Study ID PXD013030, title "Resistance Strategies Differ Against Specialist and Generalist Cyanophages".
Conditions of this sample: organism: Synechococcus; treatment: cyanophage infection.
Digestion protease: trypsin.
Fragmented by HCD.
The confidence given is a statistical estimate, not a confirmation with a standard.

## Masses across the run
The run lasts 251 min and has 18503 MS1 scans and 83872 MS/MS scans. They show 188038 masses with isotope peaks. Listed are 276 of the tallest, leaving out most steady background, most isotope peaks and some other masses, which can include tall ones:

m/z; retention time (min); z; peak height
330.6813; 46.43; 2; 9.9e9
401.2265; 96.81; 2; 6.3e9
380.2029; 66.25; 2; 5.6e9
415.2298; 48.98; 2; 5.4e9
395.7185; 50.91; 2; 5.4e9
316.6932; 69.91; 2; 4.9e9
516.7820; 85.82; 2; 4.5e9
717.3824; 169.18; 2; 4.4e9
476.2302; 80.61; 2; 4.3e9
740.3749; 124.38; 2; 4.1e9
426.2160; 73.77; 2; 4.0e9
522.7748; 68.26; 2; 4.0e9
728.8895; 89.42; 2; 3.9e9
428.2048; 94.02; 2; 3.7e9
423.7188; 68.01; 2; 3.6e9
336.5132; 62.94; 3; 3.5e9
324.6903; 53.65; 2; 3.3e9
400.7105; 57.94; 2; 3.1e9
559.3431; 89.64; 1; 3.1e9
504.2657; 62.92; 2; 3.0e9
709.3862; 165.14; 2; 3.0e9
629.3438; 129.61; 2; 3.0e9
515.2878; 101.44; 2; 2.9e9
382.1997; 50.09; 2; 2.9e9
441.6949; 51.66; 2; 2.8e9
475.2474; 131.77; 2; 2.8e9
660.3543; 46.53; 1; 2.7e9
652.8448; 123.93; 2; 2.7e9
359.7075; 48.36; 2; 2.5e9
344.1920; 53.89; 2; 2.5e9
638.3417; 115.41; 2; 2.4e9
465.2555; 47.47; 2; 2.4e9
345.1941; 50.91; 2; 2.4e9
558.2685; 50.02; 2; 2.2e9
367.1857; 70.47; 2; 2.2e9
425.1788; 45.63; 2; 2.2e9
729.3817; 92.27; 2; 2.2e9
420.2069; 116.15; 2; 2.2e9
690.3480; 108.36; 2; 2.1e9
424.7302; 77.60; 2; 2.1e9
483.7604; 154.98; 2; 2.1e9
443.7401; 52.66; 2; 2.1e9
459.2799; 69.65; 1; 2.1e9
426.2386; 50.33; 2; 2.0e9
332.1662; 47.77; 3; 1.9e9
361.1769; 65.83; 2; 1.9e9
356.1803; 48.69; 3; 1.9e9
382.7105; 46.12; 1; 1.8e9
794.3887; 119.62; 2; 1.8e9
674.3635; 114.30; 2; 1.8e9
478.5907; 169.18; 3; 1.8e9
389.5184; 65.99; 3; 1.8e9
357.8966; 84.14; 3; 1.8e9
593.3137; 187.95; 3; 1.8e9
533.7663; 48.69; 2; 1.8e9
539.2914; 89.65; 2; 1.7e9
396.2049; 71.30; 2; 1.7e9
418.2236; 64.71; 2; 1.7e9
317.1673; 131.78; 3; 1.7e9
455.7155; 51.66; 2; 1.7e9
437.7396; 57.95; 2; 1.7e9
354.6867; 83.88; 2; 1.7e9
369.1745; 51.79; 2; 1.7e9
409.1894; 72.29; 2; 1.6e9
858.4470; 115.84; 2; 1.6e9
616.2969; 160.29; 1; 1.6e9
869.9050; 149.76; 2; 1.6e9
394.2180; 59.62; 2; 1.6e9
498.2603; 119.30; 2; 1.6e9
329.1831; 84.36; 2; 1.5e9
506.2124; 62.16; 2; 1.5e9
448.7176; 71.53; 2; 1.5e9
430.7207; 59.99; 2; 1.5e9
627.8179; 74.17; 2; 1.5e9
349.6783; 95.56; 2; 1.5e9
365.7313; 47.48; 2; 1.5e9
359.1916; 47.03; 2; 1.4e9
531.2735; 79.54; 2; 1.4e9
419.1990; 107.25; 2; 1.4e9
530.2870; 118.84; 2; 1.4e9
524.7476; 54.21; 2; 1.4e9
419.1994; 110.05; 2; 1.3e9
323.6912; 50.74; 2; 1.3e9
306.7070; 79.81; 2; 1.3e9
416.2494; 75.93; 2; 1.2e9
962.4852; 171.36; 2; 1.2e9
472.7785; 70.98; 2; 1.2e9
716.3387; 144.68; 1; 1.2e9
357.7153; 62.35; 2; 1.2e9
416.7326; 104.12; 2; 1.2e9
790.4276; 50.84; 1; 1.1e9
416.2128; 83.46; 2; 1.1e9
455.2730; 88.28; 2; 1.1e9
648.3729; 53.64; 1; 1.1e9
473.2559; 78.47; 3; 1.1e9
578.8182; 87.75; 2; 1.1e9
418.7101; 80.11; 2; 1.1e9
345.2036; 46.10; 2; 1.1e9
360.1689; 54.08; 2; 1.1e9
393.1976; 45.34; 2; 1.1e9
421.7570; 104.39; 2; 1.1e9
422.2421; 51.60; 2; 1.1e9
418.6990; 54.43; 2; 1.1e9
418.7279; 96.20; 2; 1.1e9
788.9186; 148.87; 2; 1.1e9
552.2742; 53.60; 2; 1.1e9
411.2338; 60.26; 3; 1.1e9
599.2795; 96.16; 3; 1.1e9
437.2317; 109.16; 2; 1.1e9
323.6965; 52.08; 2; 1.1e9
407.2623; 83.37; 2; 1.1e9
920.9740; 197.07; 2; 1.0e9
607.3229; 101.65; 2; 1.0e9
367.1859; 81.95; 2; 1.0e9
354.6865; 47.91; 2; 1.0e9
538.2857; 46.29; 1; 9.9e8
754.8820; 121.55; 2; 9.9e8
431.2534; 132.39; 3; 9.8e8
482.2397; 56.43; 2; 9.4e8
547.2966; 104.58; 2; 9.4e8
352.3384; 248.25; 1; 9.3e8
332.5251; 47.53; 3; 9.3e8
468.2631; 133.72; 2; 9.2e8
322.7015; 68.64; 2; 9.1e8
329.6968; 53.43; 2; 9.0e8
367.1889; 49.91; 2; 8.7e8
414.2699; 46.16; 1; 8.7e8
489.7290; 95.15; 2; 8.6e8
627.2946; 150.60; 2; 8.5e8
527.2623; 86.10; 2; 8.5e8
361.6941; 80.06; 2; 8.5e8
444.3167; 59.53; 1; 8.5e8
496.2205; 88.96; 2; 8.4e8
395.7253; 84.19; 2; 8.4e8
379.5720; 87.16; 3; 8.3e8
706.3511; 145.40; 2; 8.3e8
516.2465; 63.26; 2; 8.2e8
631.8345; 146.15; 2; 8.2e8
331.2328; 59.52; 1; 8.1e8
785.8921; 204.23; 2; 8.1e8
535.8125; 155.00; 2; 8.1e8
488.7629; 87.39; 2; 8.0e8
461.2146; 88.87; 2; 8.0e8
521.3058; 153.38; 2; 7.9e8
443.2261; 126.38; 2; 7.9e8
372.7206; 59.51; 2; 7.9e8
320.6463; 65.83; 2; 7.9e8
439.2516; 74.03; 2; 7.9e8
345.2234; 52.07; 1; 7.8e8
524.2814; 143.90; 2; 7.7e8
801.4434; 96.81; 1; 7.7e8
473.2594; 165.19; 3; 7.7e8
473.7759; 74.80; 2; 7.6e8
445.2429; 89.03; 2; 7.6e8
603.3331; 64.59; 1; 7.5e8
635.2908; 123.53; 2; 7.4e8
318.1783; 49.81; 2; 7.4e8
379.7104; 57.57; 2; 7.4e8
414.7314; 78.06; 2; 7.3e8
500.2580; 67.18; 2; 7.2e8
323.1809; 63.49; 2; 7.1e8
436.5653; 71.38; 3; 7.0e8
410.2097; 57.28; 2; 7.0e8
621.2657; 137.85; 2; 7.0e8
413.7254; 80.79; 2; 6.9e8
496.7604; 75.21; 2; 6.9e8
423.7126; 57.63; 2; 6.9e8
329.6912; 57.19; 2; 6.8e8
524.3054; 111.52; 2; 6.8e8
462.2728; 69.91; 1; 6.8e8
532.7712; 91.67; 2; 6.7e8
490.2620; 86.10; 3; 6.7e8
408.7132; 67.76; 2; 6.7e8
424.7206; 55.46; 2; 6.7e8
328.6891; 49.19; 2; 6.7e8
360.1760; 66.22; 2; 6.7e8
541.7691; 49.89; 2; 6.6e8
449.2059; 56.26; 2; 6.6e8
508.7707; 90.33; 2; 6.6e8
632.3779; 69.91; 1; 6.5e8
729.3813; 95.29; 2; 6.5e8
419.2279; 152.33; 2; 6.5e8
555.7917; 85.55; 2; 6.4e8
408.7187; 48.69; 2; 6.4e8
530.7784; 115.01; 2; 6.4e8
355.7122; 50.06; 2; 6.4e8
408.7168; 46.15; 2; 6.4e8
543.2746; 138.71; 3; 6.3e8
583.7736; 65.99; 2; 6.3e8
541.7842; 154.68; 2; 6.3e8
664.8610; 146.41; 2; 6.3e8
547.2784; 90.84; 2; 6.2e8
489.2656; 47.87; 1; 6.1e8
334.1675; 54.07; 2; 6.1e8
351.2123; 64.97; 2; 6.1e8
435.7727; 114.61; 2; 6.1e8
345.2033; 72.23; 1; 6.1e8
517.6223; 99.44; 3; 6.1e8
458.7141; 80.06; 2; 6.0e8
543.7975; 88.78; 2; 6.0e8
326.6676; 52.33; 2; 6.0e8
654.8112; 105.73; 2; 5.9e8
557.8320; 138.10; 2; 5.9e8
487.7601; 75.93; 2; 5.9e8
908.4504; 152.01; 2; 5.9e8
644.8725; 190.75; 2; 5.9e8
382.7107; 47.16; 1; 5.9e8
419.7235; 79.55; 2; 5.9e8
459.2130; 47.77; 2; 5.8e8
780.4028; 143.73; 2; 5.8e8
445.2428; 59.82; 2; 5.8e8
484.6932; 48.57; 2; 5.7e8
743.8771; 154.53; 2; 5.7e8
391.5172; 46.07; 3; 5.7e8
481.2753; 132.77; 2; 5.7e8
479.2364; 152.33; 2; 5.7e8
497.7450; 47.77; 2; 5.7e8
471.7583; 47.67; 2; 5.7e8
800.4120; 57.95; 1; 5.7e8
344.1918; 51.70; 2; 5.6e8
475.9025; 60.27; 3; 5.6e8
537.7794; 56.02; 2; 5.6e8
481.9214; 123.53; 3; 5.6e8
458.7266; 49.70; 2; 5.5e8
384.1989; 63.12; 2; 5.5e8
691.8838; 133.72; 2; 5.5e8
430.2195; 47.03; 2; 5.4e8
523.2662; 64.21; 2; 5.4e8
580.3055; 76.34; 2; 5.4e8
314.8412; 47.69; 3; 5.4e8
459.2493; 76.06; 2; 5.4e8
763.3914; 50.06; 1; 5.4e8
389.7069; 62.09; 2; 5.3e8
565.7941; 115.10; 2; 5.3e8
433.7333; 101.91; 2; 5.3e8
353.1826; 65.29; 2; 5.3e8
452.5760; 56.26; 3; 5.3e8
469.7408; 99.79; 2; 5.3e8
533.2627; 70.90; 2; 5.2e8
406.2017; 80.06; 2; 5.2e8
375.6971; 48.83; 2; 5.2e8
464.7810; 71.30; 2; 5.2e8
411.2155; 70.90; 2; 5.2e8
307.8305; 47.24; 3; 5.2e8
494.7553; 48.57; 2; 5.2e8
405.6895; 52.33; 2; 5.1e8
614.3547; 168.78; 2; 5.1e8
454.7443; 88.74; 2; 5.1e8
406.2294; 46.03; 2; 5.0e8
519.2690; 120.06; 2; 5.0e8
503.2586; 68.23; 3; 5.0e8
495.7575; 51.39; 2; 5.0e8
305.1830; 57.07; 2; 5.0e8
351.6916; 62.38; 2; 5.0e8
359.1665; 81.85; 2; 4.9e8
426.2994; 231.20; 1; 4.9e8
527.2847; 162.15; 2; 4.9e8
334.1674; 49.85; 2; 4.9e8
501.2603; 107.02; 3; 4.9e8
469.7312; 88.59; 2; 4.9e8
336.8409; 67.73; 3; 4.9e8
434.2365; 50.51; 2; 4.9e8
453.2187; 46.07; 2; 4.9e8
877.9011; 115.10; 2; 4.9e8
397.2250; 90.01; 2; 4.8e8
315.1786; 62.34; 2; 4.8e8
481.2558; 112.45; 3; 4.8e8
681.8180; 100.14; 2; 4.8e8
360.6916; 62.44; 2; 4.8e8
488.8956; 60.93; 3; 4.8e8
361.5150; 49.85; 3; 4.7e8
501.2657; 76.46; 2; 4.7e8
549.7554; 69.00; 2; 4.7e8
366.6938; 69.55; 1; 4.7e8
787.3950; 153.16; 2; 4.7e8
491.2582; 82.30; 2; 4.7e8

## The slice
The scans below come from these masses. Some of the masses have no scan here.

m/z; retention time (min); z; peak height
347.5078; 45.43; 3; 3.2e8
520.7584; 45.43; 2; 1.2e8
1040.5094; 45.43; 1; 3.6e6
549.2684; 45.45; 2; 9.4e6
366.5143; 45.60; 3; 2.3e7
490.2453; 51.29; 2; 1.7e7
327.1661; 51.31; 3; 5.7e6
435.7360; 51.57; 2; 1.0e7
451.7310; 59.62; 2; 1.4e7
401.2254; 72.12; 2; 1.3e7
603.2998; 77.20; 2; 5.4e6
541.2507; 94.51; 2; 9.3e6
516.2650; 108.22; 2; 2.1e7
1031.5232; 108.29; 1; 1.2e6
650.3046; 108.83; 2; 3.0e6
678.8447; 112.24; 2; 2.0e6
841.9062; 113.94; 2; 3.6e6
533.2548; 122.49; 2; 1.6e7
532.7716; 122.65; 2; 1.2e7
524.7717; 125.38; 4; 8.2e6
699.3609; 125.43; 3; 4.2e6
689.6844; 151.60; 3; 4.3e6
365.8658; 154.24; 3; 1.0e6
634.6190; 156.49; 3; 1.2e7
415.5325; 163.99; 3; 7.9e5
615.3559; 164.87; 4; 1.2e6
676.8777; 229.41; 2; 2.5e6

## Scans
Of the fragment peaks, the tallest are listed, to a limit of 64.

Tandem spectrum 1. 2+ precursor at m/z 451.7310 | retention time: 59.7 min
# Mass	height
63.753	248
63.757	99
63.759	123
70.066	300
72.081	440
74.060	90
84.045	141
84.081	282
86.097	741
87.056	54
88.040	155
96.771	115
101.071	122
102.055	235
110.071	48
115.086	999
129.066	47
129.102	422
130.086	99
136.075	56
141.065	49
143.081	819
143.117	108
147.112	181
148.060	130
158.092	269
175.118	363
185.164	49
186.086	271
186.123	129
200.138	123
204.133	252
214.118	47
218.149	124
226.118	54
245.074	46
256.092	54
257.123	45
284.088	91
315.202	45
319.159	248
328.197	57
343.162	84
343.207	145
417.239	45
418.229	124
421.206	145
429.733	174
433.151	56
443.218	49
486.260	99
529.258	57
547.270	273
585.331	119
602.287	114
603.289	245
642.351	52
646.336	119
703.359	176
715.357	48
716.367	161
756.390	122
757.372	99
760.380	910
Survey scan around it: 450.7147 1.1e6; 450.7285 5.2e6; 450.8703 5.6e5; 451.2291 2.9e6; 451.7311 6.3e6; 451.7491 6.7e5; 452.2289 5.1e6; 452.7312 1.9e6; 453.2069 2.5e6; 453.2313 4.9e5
Marked peaks: 147.112 y1 +K, 204.133 y2 +G, 319.159 y3 +D, 418.229 y4 +V, 547.270 y5 +E, 646.336 y6 +V, 703.359 y7 +G, 760.380 y8 +G, 143.081 b2 +AA, 257.123 b4 +GG, 129.102 y1-H2O, 130.086 y1-NH3, 186.123 y2-H2O, 529.258 y5-H2O, 115.086 a2, 443.218 p-NH3++, 101.071 internal AG-CO, 129.066 internal AG, 186.086 internal AGG, 214.118 internal GGV, 343.162 internal GGVE, 72.081 imm(V), 84.045 imm(E-H2O), 84.081 imm(K-NH3), 88.040 imm(D), 102.055 imm(E)
Best hit: AAGGVEVDGK (99%)

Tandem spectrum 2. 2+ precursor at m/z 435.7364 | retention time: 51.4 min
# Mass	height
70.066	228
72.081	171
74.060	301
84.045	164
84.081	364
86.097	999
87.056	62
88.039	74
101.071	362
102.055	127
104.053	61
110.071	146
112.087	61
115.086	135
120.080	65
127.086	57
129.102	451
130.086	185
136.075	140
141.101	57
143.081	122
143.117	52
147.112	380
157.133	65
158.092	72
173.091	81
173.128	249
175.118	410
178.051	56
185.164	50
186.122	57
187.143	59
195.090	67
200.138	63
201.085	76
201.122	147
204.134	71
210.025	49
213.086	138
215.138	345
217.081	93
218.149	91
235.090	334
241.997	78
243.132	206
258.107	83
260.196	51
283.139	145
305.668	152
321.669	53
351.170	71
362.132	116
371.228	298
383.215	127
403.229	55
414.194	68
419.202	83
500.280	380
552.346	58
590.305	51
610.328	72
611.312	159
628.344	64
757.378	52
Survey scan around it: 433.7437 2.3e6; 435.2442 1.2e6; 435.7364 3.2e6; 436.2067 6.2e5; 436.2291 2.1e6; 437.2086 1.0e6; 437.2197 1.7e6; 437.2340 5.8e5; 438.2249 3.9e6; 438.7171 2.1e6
Marked peaks: 147.112 y1 +K, 218.149 y2 +A, 403.229 y4 +GQ, 500.280 y5 +P, 628.344 y6 +Q, 757.378 y7 +E, 243.132 b2 +LE, 129.102 y1-H2O, 130.086 y1-NH3, 200.138 y2-H2O, 201.122 y2-NH3, 611.312 y6-NH3, 215.138 a2, 283.139 internal QPG, 70.066 imm(P), 84.045 imm(E-H2O), 84.081 imm(K-NH3), 86.097 imm(L/I), 101.071 imm(Q), 102.055 imm(E)
Best hit: LEQPGQAK (99%)

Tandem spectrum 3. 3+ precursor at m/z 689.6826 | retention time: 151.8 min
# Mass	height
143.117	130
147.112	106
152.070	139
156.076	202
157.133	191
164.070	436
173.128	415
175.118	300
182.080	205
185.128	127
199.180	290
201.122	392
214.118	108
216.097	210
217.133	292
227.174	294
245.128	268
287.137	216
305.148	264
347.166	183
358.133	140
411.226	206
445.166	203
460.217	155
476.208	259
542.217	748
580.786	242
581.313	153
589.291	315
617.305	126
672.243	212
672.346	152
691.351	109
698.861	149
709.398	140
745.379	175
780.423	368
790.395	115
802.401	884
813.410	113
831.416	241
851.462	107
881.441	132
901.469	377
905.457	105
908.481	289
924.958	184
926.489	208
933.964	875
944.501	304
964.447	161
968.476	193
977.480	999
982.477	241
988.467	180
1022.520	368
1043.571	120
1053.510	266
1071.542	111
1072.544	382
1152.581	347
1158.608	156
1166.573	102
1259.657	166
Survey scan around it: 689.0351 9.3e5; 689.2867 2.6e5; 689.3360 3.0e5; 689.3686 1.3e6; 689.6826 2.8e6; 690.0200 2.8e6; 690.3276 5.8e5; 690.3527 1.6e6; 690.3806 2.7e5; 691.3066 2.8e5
Marked peaks: 175.118 y1 +R, 347.166 y3 +GD, 476.208 y4 +E, 589.291 y5 +L, 745.379 y6 +K[Formyl], 802.401 y7 +G, 901.469 y8 +V, 1158.608 y11 +GTV, 1259.657 y12 +T, 698.861 y13++ +H, 905.457 y17++, 933.964 y18++ +G, 977.480 y19++ +S, 201.122 b2 +LS, 1166.573 b12, 924.958 y18-H2O++, 968.476 y19-H2O++, 173.128 a2, 358.133 internal GGDQ
Best hit: LSGGDQLHTGTVVGK[Formyl]LEGDR (90%)

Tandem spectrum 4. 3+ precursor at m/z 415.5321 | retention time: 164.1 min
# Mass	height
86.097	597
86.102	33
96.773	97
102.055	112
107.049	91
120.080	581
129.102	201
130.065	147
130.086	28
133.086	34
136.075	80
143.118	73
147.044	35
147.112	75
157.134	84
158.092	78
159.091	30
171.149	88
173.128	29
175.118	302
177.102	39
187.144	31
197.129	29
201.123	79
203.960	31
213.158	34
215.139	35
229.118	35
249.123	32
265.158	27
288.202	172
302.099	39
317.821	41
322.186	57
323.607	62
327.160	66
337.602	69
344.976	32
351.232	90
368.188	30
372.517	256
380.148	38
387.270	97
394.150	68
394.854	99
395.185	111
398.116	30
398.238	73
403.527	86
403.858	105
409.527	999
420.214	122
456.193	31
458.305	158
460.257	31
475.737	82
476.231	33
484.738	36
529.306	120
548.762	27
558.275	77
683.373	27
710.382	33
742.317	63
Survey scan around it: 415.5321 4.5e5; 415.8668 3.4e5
Marked peaks: 175.118 y1 +R, 288.202 y2 +I, 387.270 y3 +V, 458.305 y4 +A, 420.214 y7++ +TE[Cation:Ca]L, 484.738 y8++ +E, 558.275 y9++ +F, 372.517 y9+++, 158.092 y1-NH3, 475.737 y8-H2O++, 476.231 y8-NH3++, 102.055 a1, 249.123 a2, 409.527 p-H2O+++, 213.158 internal VI, 86.097 imm(L/I), 120.080 imm(F)
Best hit: EFETELAVIR with a calcium ion in place of two protons (+37.947 Da); the site is not settled (90%)

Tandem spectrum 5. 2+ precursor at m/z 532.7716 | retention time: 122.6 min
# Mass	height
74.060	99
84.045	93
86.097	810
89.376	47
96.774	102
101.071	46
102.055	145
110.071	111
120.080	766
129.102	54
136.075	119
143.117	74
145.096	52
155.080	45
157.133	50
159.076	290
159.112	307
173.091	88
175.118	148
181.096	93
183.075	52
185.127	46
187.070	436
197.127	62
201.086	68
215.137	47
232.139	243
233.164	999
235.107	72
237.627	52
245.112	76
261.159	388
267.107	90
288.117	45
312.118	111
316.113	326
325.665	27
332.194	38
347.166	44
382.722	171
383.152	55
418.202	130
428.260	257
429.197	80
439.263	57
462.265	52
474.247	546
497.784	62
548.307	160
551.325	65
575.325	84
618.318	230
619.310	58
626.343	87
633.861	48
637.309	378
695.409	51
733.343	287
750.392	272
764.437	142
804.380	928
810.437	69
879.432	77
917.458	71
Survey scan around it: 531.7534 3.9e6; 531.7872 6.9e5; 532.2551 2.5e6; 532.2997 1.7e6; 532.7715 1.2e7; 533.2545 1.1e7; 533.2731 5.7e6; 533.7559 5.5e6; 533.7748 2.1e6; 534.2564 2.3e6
Marked peaks: 175.118 y1 +R, 232.139 y2 +G, 347.166 y3 +D, 418.202 y4 +A, 618.318 y6 +SI, 733.343 y7 +D, 804.380 y8 +A, 917.458 y9 +L, 261.159 b2 +FL, 332.194 b3 +A, 233.164 a2, 157.133 internal LA-CO, 185.127 internal LA, 86.097 imm(L/I), 120.080 imm(F)
Best hit: FLADSIADGR (99%)
Another precursor seems to contribute: DAELYPAMR/2 at m/z 533.25, with 187.070 b2, 316.113 b3, 429.197 b4, 474.247 y4, 637.309 y5, 750.392 y6, 879.432 y7

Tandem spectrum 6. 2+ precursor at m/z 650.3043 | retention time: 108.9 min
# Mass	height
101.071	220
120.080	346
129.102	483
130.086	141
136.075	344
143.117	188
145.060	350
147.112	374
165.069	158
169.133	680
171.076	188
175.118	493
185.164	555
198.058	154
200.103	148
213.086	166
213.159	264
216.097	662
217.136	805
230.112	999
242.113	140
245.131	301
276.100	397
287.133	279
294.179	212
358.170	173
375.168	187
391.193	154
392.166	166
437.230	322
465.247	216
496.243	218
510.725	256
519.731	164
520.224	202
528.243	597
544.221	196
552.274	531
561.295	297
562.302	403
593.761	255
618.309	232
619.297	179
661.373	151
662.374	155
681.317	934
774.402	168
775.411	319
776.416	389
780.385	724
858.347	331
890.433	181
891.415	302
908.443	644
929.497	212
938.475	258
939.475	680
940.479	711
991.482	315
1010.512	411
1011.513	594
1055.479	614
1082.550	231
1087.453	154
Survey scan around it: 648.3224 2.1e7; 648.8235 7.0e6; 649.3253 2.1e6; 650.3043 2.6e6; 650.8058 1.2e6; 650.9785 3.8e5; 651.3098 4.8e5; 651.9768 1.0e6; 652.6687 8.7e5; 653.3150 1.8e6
Marked peaks: 147.112 y1 +K, 294.179 y2 +F, 465.247 y4 +GN, 552.274 y5 +S, 681.317 y6 +E, 780.385 y7 +V, 908.443 y8 +Q, 1055.479 y9 +M[Oxidation], 528.243 y9++, 593.761 y10++ +M, 245.131 b2 +LM, 392.166 b3 +M[Oxidation], 520.224 b4 +Q, 619.297 b5 +V, 129.102 y1-H2O, 130.086 y1-NH3, 391.193 y3-NH3, 890.433 y8-H2O, 891.415 y8-NH3, 991.482 y9-CH4SO, 496.243 y9-CH4SO++, 519.731 y9-NH3++, 217.136 a2, 618.309 p-CH4SO++, 375.168 internal M[Oxidation]QV, 101.071 imm(Q), 120.080 imm(F)
Best hit: LMM[Oxidation]QVESGNFK (99%)

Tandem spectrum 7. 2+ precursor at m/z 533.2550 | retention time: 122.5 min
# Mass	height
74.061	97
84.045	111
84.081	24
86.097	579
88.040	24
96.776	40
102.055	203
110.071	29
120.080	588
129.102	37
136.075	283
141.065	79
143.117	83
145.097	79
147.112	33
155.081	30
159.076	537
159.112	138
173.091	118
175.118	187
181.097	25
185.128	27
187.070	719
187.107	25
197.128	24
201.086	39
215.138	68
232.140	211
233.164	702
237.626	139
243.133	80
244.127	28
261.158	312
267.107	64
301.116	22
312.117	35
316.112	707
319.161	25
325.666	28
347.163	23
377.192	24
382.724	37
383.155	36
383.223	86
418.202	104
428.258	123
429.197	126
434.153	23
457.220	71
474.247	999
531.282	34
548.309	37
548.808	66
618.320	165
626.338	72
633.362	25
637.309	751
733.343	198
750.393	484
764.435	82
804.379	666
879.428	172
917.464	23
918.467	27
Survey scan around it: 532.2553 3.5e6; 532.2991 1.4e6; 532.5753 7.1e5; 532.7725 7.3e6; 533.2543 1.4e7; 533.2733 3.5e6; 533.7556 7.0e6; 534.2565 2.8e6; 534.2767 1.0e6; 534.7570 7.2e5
Marked peaks: 175.118 y1 +R, 377.192 y3 +AM, 474.247 y4 +P, 237.626 y4++, 637.309 y5 +Y, 319.161 y5++, 750.393 y6 +L, 879.428 y7 +E, 187.070 b2 +DA, 316.112 b3 +E, 429.197 b4 +L, 457.220 y4-NH3, 88.040 a1, 159.076 a2, 173.091 internal AE-CO, 201.086 internal AE, 215.138 internal EL-CO, 243.133 internal EL, 84.045 imm(E-H2O), 86.097 imm(L/I), 102.055 imm(E), 136.075 imm(Y)
Best hit: DAELYPAMR (99%)
Another precursor seems to contribute: FLADSIADGR/2 at m/z 532.77, with 232.140 y2, 261.158 b2, 347.163 y3, 418.202 y4, 531.282 y5, 618.320 y6, 733.343 y7, 804.379 y8, 917.464 y9

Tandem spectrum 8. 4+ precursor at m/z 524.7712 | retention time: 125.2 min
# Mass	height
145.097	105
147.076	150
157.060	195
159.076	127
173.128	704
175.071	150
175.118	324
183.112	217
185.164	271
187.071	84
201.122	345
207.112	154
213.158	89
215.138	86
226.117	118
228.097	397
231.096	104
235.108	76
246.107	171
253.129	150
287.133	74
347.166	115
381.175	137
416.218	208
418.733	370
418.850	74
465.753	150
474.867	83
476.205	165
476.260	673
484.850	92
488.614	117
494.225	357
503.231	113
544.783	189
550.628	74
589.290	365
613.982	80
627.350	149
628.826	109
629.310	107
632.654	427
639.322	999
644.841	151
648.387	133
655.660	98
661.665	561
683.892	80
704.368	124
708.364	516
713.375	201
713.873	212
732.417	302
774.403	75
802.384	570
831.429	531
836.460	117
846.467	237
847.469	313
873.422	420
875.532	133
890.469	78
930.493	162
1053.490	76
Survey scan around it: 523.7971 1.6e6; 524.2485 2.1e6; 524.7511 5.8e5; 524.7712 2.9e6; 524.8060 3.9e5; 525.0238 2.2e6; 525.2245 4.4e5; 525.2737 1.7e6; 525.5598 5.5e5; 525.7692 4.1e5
Compared with scan 3, this peptide measures about 29.03 Da heavier. Shared peaks include scan 3's b2, y1, y3, y4 and y5. Moved by the same mass, divided by the ion's charge: that scan's y6 to 774.403, y7 to 831.429, y8 to 930.493, y13++ to 713.375.
Marked peaks: 175.118 y1 +R, 347.166 y3 +GD, 476.205 y4 +E, 589.290 y5 +L, 774.403 y6 +K[Carbamidomethyl], 831.429 y7 +G, 416.218 y7++, 930.493 y8 +V, 465.753 y8++, 644.841 y12++, 713.375 y13++ +H, 632.654 y18+++, 661.665 y19+++ +S, 201.122 b2 +LS, 704.368 y13-H2O++, 183.112 b2-H2O, 173.128 a2, 713.873 y13++ M+1
Best hit: LSGGDQLHTGTVVGK[Carbamidomethyl]LEGDR (90%)

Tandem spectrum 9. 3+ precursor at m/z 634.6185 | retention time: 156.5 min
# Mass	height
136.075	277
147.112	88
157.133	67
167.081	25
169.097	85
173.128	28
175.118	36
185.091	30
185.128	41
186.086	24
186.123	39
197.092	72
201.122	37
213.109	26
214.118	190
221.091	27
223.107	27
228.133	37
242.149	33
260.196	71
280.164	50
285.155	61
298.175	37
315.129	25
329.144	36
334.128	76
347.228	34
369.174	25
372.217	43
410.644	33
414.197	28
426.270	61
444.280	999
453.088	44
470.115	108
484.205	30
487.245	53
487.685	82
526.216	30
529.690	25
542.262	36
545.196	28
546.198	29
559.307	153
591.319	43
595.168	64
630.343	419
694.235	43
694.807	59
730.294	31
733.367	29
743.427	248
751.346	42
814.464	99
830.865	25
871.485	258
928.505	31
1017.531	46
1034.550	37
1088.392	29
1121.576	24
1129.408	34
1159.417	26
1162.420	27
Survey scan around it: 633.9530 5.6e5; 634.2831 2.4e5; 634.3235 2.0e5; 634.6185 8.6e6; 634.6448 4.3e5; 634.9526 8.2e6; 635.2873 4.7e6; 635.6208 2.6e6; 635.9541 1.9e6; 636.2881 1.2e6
Marked peaks: -
Best hit: no confident match

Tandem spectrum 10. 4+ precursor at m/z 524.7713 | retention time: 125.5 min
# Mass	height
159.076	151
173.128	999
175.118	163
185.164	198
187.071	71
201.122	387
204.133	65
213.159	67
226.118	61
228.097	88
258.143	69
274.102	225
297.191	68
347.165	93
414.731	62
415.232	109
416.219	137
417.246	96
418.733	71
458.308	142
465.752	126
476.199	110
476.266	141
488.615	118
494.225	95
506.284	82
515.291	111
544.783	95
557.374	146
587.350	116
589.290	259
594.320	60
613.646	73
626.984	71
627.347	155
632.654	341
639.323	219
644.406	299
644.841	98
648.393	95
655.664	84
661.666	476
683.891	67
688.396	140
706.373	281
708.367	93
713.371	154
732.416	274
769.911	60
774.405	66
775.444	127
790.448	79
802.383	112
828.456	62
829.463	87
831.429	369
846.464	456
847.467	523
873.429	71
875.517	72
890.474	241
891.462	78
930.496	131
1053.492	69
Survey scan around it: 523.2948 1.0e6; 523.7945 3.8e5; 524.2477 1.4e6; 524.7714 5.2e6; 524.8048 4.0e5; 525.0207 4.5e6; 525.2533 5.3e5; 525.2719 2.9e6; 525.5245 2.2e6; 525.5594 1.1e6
Same precursor as scan 8 and at about the same time. Shared peaks include scan 8's y7, y7++, y8, y8++, y12++, y13++, y18+++ and y19+++.
Marked peaks: 175.118 y1 +R, 347.165 y3 +GD, 589.290 y5 +LE, 774.405 y6 +K[Carbamidomethyl], 831.429 y7 +G, 416.219 y7++, 930.496 y8 +V, 465.752 y8++, 515.291 y9++ +V, 594.320 y11++ +GT, 644.841 y12++ +T, 713.371 y13++ +H, 769.911 y14++ +L, 891.462 y16++ +DQ, 613.646 y17+++ +G, 632.654 y18+++ +G, 661.666 y19+++ +S, 201.122 b2 +LS, 258.143 b3 +G, 506.284 y9-H2O++, 173.128 a2, 159.076 internal TG, 187.071 internal EG
Best hit: LSGGDQLHTGTVVGK[Carbamidomethyl]LEGDR (90%)

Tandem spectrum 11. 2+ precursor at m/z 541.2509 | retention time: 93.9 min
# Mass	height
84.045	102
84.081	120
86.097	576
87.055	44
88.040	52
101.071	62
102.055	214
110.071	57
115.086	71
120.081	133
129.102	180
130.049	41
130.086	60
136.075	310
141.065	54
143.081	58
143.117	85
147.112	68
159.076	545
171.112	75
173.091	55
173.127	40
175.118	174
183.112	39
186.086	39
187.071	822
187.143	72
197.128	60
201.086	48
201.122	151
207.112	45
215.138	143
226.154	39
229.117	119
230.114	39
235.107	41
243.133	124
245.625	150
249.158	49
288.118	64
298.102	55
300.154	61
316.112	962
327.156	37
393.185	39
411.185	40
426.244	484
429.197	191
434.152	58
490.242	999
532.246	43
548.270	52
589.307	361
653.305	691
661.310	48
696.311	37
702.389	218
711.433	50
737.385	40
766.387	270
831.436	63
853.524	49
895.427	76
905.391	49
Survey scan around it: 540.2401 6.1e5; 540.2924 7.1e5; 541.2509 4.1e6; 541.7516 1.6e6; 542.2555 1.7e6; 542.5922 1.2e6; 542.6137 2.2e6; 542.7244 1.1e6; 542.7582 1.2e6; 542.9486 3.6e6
Against scan 7, the neutral mass is about 15.99 Da heavier. Shared peaks include that scan's b2, b3, b4 and y1. Moved by the same mass, divided by the ion's charge: scan 7's y4 to 490.242, y4++ to 245.625, y5 to 653.305, y5++ to 327.156, y6 to 766.387.
Marked peaks: 175.118 y1 +R, 490.242 y4 +PAM[Oxidation], 245.625 y4++, 653.305 y5 +Y, 327.156 y5++, 766.387 y6 +L, 895.427 y7 +E, 187.071 b2 +DA, 316.112 b3 +E, 429.197 b4 +L, 426.244 y4-CH4SO, 589.307 y5-CH4SO, 702.389 y6-CH4SO, 831.436 y7-CH4SO, 298.102 b3-H2O, 411.185 b4-H2O, 88.040 a1, 159.076 a2, 288.118 a3, 532.246 p-H2O++, 173.091 internal AE-CO, 201.086 internal AE, 215.138 internal EL-CO, 243.133 internal EL, 84.045 imm(E-H2O), 86.097 imm(L/I), 102.055 imm(E), 136.075 imm(Y)
Best hit: DAELYPAM[Oxidation]R (99%)

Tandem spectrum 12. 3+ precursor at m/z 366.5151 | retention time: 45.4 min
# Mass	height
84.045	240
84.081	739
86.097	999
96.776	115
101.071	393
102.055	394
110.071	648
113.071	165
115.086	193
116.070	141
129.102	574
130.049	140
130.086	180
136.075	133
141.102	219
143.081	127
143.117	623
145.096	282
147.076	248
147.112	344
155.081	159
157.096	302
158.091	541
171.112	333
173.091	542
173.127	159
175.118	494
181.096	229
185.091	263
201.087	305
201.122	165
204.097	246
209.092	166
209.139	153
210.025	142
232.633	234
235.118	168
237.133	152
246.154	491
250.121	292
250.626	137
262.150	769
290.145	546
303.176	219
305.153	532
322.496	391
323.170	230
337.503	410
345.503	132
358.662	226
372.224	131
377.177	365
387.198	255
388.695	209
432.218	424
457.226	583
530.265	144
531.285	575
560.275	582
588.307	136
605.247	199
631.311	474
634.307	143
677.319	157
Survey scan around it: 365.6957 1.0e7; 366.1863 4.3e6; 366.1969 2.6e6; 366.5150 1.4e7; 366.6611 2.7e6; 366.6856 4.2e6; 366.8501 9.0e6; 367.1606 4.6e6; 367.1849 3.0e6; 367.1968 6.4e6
Marked peaks: 175.118 y1 +R, 262.150 y2 +S, 377.177 y3 +D, 677.319 y5 +DK[Carbamidomethyl], 388.695 y6++ +V, 457.226 y7++ +H, 305.153 y7+++, 337.503 y8+++ +P, 185.091 b2 +SP, 158.091 y1-NH3, 157.096 a2, 110.071 imm(H)
Best hit: SPHVDK[Carbamidomethyl]DSR (60%); else SPHVD[Carbamidomethyl]KDSR (10%)

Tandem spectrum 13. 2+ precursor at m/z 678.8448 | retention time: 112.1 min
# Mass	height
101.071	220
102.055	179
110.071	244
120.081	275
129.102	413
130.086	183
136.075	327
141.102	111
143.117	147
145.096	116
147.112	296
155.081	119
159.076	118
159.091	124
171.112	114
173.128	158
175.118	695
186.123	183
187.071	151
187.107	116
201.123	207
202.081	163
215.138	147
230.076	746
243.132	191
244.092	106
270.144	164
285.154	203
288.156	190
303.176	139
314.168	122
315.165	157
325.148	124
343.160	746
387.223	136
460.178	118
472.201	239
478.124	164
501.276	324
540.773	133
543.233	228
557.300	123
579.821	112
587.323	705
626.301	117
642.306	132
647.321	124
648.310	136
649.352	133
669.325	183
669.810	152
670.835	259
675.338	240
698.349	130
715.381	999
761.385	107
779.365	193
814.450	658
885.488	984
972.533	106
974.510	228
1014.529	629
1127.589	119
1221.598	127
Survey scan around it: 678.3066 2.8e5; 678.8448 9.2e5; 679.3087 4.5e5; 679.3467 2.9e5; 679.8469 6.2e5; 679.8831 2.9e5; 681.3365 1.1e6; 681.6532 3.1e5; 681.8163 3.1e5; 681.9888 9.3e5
Marked peaks: 175.118 y1 +R, 303.176 y2 +Q, 587.323 y5 +GNI, 715.381 y6 +Q, 814.450 y7 +V, 885.488 y8 +A, 1014.529 y9 +E, 230.076 b2 +ND, 343.160 b3 +L, 472.201 b4 +E, 543.233 b5 +A, 642.306 b6 +V, 698.349 y6-NH3, 325.148 b3-H2O, 202.081 a2, 315.165 a3, 143.117 internal AV-CO, 171.112 internal AV, 215.138 internal LE-CO, 243.132 internal LE, 285.154 internal VQG, 314.168 internal LEA, 101.071 imm(Q), 102.055 imm(E)
Best hit: NDLEAVQGNIQR (99%)

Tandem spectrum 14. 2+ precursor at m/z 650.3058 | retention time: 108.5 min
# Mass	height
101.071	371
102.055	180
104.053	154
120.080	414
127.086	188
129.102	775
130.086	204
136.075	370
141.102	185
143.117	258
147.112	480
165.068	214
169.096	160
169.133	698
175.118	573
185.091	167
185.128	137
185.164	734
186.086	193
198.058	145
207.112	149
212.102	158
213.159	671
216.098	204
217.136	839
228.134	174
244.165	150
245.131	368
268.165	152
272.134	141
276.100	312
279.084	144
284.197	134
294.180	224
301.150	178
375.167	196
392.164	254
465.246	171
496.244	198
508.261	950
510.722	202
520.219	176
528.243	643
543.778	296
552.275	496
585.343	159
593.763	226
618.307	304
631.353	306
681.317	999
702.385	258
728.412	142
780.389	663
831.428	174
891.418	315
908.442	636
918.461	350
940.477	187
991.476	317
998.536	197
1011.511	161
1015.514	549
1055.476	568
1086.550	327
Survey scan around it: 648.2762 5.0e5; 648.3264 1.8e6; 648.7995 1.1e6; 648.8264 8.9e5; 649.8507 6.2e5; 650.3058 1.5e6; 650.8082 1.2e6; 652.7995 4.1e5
Same precursor as scan 6 and at about the same time. The peaks in common include scan 6's y4, y5, y6, y7, y8, y9, y9++ and y10++.
Marked peaks: 147.112 y1 +K, 294.180 y2 +F, 465.246 y4 +GN, 552.275 y5 +S, 681.317 y6 +E, 780.389 y7 +V, 908.442 y8 +Q, 1055.476 y9 +M[Oxidation], 528.243 y9++, 593.763 y10++ +M, 245.131 b2 +LM, 392.164 b3 +M[Oxidation], 520.219 b4 +Q, 129.102 y1-H2O, 130.086 y1-NH3, 891.418 y8-NH3, 991.476 y9-CH4SO, 496.244 y9-CH4SO++, 217.136 a2, 618.307 p-CH4SO++, 375.167 internal M[Oxidation]QV, 101.071 imm(Q), 102.055 imm(E), 104.053 imm(M), 120.080 imm(F)
Best hit: LMM[Oxidation]QVESGNFK (99%)

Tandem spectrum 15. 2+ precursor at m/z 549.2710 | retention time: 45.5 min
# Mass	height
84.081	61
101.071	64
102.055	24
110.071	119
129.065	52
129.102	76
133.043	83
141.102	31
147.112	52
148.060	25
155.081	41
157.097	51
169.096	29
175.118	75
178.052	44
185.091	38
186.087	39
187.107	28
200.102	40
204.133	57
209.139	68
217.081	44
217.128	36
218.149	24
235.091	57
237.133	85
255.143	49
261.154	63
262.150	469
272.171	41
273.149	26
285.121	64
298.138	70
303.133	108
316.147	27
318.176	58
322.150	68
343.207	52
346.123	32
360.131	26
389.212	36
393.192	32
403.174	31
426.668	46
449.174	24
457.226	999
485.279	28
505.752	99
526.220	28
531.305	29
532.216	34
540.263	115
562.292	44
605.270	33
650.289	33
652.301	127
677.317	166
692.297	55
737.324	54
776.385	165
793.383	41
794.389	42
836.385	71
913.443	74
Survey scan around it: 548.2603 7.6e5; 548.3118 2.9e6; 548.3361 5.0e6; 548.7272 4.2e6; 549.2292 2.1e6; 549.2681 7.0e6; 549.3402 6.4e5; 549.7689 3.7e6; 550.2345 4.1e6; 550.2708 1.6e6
Marked peaks: 175.118 y1 +R, 262.150 y2 +S, 562.292 y4 +K[Carbamidomethyl]D, 677.317 y5 +D, 776.385 y6 +V, 913.443 y7 +H, 457.226 y7++, 505.752 y8++ +P, 185.091 b2 +SP, 322.150 b3 +H, 836.385 b7, 157.097 a2, 540.263 p-H2O++, 209.139 internal HV-CO, 237.133 internal HV, 110.071 imm(H)
Best hit: SPHVDK[Carbamidomethyl]DSR (60%); else SPHVDKD[Carbamidomethyl]SR (15%)

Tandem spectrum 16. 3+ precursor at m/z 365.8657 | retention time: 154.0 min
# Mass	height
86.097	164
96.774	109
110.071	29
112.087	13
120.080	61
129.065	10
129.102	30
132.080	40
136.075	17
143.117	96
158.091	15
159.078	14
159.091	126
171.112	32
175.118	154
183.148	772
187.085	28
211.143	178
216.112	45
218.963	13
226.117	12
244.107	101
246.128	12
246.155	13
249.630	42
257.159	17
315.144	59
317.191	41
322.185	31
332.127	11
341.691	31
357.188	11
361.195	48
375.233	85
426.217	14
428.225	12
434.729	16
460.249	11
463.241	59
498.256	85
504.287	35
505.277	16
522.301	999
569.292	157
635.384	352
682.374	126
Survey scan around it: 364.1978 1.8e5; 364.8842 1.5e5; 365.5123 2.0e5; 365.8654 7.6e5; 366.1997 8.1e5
Marked peaks: 175.118 y1 +R, 361.195 y2 +W, 498.256 y3 +H, 249.630 y3++, 569.292 y4 +A, 682.374 y5 +L, 341.691 y5++, 434.729 y6++ +W, 463.241 y7++ +G, 171.112 b2 +VA, 158.091 y1-NH3, 426.217 y6-NH3++, 143.117 a2, 315.144 internal AGW, 322.185 internal LAH, 357.188 internal GWL, 428.225 internal AGWL, 86.097 imm(L/I), 110.071 imm(H), 112.087 imm(R-NH3), 159.091 imm(W)
Best hit: VAGWLAHWR (99%)

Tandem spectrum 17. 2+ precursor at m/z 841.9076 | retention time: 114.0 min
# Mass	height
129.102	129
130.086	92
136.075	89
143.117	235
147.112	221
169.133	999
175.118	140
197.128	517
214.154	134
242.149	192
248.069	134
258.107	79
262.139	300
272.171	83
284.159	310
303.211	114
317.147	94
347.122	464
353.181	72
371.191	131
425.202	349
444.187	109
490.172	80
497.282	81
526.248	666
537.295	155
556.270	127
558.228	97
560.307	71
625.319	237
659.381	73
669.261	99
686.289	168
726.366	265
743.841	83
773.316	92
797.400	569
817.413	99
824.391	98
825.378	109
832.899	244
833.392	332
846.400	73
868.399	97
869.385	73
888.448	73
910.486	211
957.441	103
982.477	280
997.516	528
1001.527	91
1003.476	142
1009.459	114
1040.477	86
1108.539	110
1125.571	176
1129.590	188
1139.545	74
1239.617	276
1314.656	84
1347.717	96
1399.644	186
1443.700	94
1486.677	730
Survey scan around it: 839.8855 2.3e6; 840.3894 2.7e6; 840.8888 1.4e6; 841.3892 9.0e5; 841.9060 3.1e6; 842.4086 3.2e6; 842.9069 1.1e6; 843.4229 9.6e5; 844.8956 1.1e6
Marked peaks: 147.112 y1 +K, 262.139 y2 +D, 425.202 y3 +Y, 526.248 y4 +T, 625.319 y5 +V, 726.366 y6 +T, 797.400 y7 +A, 910.486 y8 +I, 997.516 y9 +S, 1125.571 y10 +Q, 1239.617 y11 +N, 1399.644 y12 +C[Carbamidomethyl], 1486.677 y13 +S, 743.841 y13++, 197.128 b2 +PV, 284.159 b3 +S, 444.187 b4 +C[Carbamidomethyl], 558.228 b5 +N, 686.289 b6 +Q, 773.316 b7 +S, 957.441 b9 +IA, 129.102 y1-H2O, 130.086 y1-NH3, 1108.539 y10-NH3, 669.261 b6-NH3, 868.399 b8-H2O, 869.385 b8-NH3, 1040.477 b10-H2O, 1139.545 b11-H2O, 169.133 a2, 832.899 p-H2O++, 833.392 p-NH3++, 248.069 internal SC[Carbamidomethyl], 490.172 internal SC[Carbamidomethyl]NQ, 136.075 imm(Y)
Best hit: PVSC[Carbamidomethyl]NQSIATVTYDK (99%)

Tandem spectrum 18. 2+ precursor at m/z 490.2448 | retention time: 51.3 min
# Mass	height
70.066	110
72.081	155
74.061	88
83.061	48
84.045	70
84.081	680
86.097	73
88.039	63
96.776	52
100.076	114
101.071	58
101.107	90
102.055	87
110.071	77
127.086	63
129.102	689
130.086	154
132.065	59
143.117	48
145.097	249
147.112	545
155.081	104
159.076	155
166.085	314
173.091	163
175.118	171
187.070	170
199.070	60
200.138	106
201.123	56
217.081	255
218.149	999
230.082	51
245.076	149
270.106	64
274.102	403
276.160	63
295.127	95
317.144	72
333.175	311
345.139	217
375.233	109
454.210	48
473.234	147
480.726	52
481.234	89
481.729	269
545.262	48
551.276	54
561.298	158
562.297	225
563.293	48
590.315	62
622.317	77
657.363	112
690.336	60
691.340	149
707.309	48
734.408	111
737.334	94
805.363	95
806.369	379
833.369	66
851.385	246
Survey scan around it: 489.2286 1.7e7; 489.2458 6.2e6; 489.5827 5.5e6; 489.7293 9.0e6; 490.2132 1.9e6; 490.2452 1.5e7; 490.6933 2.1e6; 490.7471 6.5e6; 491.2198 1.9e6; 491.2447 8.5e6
Marked peaks: 147.112 y1 +K, 276.160 y2 +E, 551.276 y5 +GFA, 622.317 y6 +A, 737.334 y7 +D, 851.385 y8 +N, 833.369 b8, 129.102 y1-H2O, 130.086 y1-NH3, 101.107 a1, 481.234 p-H2O++, 481.729 p-NH3++, 84.045 imm(E-H2O), 84.081 imm(K-NH3), 88.039 imm(D), 102.055 imm(E)
Best hit: KNDAGFAEK (99%)

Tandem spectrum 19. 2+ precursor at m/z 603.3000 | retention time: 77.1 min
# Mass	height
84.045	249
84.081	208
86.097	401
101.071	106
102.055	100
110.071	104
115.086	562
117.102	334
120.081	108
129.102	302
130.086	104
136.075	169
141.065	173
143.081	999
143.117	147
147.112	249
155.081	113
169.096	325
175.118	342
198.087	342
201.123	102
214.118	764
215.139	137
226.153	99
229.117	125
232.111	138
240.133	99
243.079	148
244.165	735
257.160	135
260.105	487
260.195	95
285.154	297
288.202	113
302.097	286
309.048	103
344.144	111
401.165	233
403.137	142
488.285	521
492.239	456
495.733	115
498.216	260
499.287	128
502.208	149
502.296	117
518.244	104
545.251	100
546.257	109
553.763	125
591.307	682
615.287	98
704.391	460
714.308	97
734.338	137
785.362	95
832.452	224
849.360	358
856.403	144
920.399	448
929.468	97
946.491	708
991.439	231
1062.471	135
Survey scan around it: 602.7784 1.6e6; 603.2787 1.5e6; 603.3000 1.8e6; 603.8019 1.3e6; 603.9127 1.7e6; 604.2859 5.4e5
Marked peaks: 175.118 y1 +R, 492.239 y4 +STE, 591.307 y5 +V, 704.391 y6 +I, 832.452 y7 +Q, 946.491 y8 +N, 553.763 y9++ +C[Carbamidomethyl], 260.105 b2 +VC[Carbamidomethyl], 502.208 b4 +NQ, 615.287 b5 +I, 929.468 y8-NH3, 545.251 y9-NH3++, 232.111 a2, 403.137 internal C[Carbamidomethyl]NQ, 84.045 imm(E-H2O), 86.097 imm(L/I), 101.071 imm(Q), 102.055 imm(E)
Best hit: VC[Carbamidomethyl]NQIVSTER (99%)
Another precursor seems to contribute: AAAAADDM[Oxidation]DLPK/2 at m/z 602.78, with 143.081 b2, 147.112 y1, 214.118 b3, 244.165 y2, 285.154 b4, 734.338 y6, 849.360 y7, 920.399 y8, 991.439 y9, 1062.471 y10

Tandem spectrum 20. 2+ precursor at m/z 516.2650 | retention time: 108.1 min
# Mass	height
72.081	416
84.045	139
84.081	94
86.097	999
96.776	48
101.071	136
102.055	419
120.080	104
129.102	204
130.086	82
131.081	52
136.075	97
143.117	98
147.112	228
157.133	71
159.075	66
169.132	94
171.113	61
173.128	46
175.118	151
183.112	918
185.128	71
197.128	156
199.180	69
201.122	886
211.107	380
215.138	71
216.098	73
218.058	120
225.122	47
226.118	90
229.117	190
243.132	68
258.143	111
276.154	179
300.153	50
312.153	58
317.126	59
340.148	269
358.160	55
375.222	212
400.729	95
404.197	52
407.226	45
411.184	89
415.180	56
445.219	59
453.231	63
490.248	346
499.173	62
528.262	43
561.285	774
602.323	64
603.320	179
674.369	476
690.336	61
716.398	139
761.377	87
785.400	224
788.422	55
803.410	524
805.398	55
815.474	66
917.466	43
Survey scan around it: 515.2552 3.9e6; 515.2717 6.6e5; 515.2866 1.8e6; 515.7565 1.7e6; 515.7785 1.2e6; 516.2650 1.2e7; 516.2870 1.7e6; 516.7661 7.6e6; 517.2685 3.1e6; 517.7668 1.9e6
Marked peaks: 147.112 y1 +K, 276.154 y2 +E, 375.222 y3 +V, 490.248 y4 +D, 561.285 y5 +A, 674.369 y6 +L, 803.410 y7 +E, 229.117 b2 +EV, 358.160 b3 +E, 129.102 y1-H2O, 130.086 y1-NH3, 258.143 y2-H2O, 785.400 y7-H2O, 211.107 b2-H2O, 340.148 b3-H2O, 453.231 b4-H2O, 102.055 a1, 201.122 a2, 157.133 internal LA-CO, 185.128 internal LA, 215.138 internal EL-CO, 225.122 internal EL-H2O, 243.132 internal EL, 300.153 internal LAD, 415.180 internal ADVE, 72.081 imm(V), 84.045 imm(E-H2O), 84.081 imm(K-NH3), 86.097 imm(L/I)
Best hit: EVELADVEK (99%)
Another precursor seems to contribute: GC[Carbamidomethyl]VINISGGR/2 at m/z 516.77, with 175.118 y1, 218.058 b2, 317.126 b3, 603.320 y6, 716.398 y7, 815.474 y8

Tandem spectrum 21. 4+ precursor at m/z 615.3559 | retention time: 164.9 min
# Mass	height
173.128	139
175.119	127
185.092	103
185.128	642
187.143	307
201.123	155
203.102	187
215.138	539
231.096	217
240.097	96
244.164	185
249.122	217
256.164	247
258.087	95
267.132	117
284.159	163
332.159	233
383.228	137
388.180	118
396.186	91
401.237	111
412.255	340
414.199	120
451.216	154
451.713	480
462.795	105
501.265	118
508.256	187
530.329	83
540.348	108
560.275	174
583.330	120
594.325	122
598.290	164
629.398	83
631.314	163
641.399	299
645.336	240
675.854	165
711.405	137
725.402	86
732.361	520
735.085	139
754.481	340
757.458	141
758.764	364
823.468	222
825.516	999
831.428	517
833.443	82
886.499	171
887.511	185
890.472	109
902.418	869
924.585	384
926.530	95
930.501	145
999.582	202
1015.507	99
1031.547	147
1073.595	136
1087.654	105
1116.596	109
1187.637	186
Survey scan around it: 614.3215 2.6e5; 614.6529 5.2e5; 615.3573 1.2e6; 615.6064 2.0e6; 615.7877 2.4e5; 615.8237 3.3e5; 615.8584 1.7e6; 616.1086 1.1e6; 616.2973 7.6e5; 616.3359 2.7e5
Marked peaks: 244.164 y2 +PK, 412.255 y4 +PA, 540.348 y5 +K, 641.399 y6 +T, 754.481 y7 +L, 825.516 y8 +A, 924.585 y9 +V, 462.795 y9++, 1087.654 y10 +Y, 401.237 y11+++ +N, 725.402 y13++ +TF, 823.468 y15++ +PV, 887.511 y16++ +K, 711.405 y20+++, 735.085 y21+++ +A, 758.764 y22+++ +A, 185.128 b2 +AL, 256.164 b3 +A, 501.265 b6 +ASS
Best hit: ALAASSAIKPVTFNYVALTKPAPK (99%)

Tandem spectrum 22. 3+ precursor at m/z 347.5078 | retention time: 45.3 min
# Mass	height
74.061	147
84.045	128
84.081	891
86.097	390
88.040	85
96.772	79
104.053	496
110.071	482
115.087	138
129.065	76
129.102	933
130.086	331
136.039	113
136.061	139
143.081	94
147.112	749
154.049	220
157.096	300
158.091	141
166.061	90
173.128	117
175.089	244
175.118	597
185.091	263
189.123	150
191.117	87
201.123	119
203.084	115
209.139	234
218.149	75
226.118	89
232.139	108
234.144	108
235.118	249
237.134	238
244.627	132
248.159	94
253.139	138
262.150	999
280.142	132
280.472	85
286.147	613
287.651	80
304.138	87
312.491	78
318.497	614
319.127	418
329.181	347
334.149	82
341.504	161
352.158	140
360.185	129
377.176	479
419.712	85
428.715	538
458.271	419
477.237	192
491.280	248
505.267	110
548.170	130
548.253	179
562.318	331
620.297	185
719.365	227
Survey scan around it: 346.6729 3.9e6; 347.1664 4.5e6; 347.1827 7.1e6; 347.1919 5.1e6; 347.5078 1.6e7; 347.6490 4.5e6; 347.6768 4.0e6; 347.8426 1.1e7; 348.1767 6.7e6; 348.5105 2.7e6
Marked peaks: 175.118 y1 +R, 262.150 y2 +S, 377.176 y3 +D, 505.267 y4 +K, 253.139 y4++, 620.297 y5 +D, 719.365 y6 +V, 360.185 y6++, 428.715 y7++ +H, 286.147 y7+++, 477.237 y8++ +P, 318.497 y8+++, 185.091 b2 +SP, 158.091 y1-NH3, 244.627 y4-NH3++, 419.712 y7-H2O++, 304.138 b3-H2O, 157.096 a2, 341.504 p-H2O+++, 352.158 internal HVD, 84.081 imm(K-NH3), 88.040 imm(D), 110.071 imm(H)
Best hit: SPHVDKDSR (99%)

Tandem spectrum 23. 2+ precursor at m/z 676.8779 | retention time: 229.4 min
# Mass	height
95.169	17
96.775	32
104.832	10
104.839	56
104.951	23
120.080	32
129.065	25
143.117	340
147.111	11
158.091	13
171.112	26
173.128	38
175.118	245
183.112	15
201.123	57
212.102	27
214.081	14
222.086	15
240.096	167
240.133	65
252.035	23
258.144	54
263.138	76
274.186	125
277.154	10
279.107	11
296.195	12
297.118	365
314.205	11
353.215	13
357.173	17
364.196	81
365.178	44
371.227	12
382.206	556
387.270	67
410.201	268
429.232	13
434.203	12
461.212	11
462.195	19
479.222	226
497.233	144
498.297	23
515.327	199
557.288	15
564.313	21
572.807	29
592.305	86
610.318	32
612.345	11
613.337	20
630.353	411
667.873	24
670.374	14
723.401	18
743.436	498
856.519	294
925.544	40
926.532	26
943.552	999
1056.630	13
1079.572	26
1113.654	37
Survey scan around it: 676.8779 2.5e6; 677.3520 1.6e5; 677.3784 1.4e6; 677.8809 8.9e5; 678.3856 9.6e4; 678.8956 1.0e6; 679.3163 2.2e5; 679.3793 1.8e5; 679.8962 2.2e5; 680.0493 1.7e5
Marked peaks: 175.118 y1 +R, 274.186 y2 +V, 387.270 y3 +L, 515.327 y4 +Q, 630.353 y5 +D, 743.436 y6 +L, 856.519 y7 +L, 943.552 y8 +S, 1056.630 y9 +I, 1113.654 y10 +G, 240.096 b2 +[Gln->pyro-Glu]-QQ, 297.118 b3 +G, 410.201 b4 +I, 497.233 b5 +S, 610.318 b6 +L, 723.401 b7 +L, 1079.572 b10 +DQL, 158.091 y1-NH3, 498.297 y4-NH3, 612.345 y5-H2O, 925.544 y8-H2O, 926.532 y8-NH3, 222.086 b2-H2O, 279.107 b3-H2O, 479.222 b5-H2O, 592.305 b6-H2O, 212.102 a2, 382.206 a4, 667.873 p-H2O++, 143.117 internal GI-CO, 171.112 internal GI, 173.128 internal IS-CO, 183.112 internal IS-H2O, 201.123 internal IS, 240.133 internal GIS-H2O, 258.144 internal GIS, 296.195 internal ISL-H2O, 314.205 internal ISL, 357.173 internal LDQ, 371.227 internal GISL, 429.232 internal SLLD
Best hit: [Gln->pyro-Glu]-QQGISLLDQLVR (99%)

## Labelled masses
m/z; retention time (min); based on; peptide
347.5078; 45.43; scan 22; SPHVDKDSR
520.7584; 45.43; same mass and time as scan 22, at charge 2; SPHVDKDSR
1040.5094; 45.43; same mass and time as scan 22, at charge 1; SPHVDKDSR
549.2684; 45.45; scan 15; SPHVDK[Carbamidomethyl]DSR (uncertain)
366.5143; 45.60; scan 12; SPHVDK[Carbamidomethyl]DSR (uncertain)
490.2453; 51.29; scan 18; KNDAGFAEK
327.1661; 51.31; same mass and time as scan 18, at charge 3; KNDAGFAEK
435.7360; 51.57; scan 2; LEQPGQAK
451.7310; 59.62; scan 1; AAGGVEVDGK
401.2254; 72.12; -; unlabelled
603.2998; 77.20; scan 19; VC[Carbamidomethyl]NQIVSTER
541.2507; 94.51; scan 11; DAELYPAM[Oxidation]R
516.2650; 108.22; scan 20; EVELADVEK
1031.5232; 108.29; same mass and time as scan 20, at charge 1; EVELADVEK
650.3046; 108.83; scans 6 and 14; LMM[Oxidation]QVESGNFK
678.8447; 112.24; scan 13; NDLEAVQGNIQR
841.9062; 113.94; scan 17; PVSC[Carbamidomethyl]NQSIATVTYDK
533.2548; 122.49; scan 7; DAELYPAMR
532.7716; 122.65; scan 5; FLADSIADGR
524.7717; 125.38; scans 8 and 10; LSGGDQLHTGTVVGK[Carbamidomethyl]LEGDR
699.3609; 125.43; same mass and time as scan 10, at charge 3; LSGGDQLHTGTVVGK[Carbamidomethyl]LEGDR
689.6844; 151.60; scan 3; LSGGDQLHTGTVVGK[Formyl]LEGDR
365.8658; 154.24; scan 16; VAGWLAHWR
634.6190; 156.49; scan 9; unlabelled
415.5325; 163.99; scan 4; EFETELAVIR plus a calcium ion in place of two protons (+37.947 Da), site not determined
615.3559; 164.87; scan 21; ALAASSAIKPVTFNYVALTKPAPK
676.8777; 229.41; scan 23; [Gln->pyro-Glu]-QQGISLLDQLVR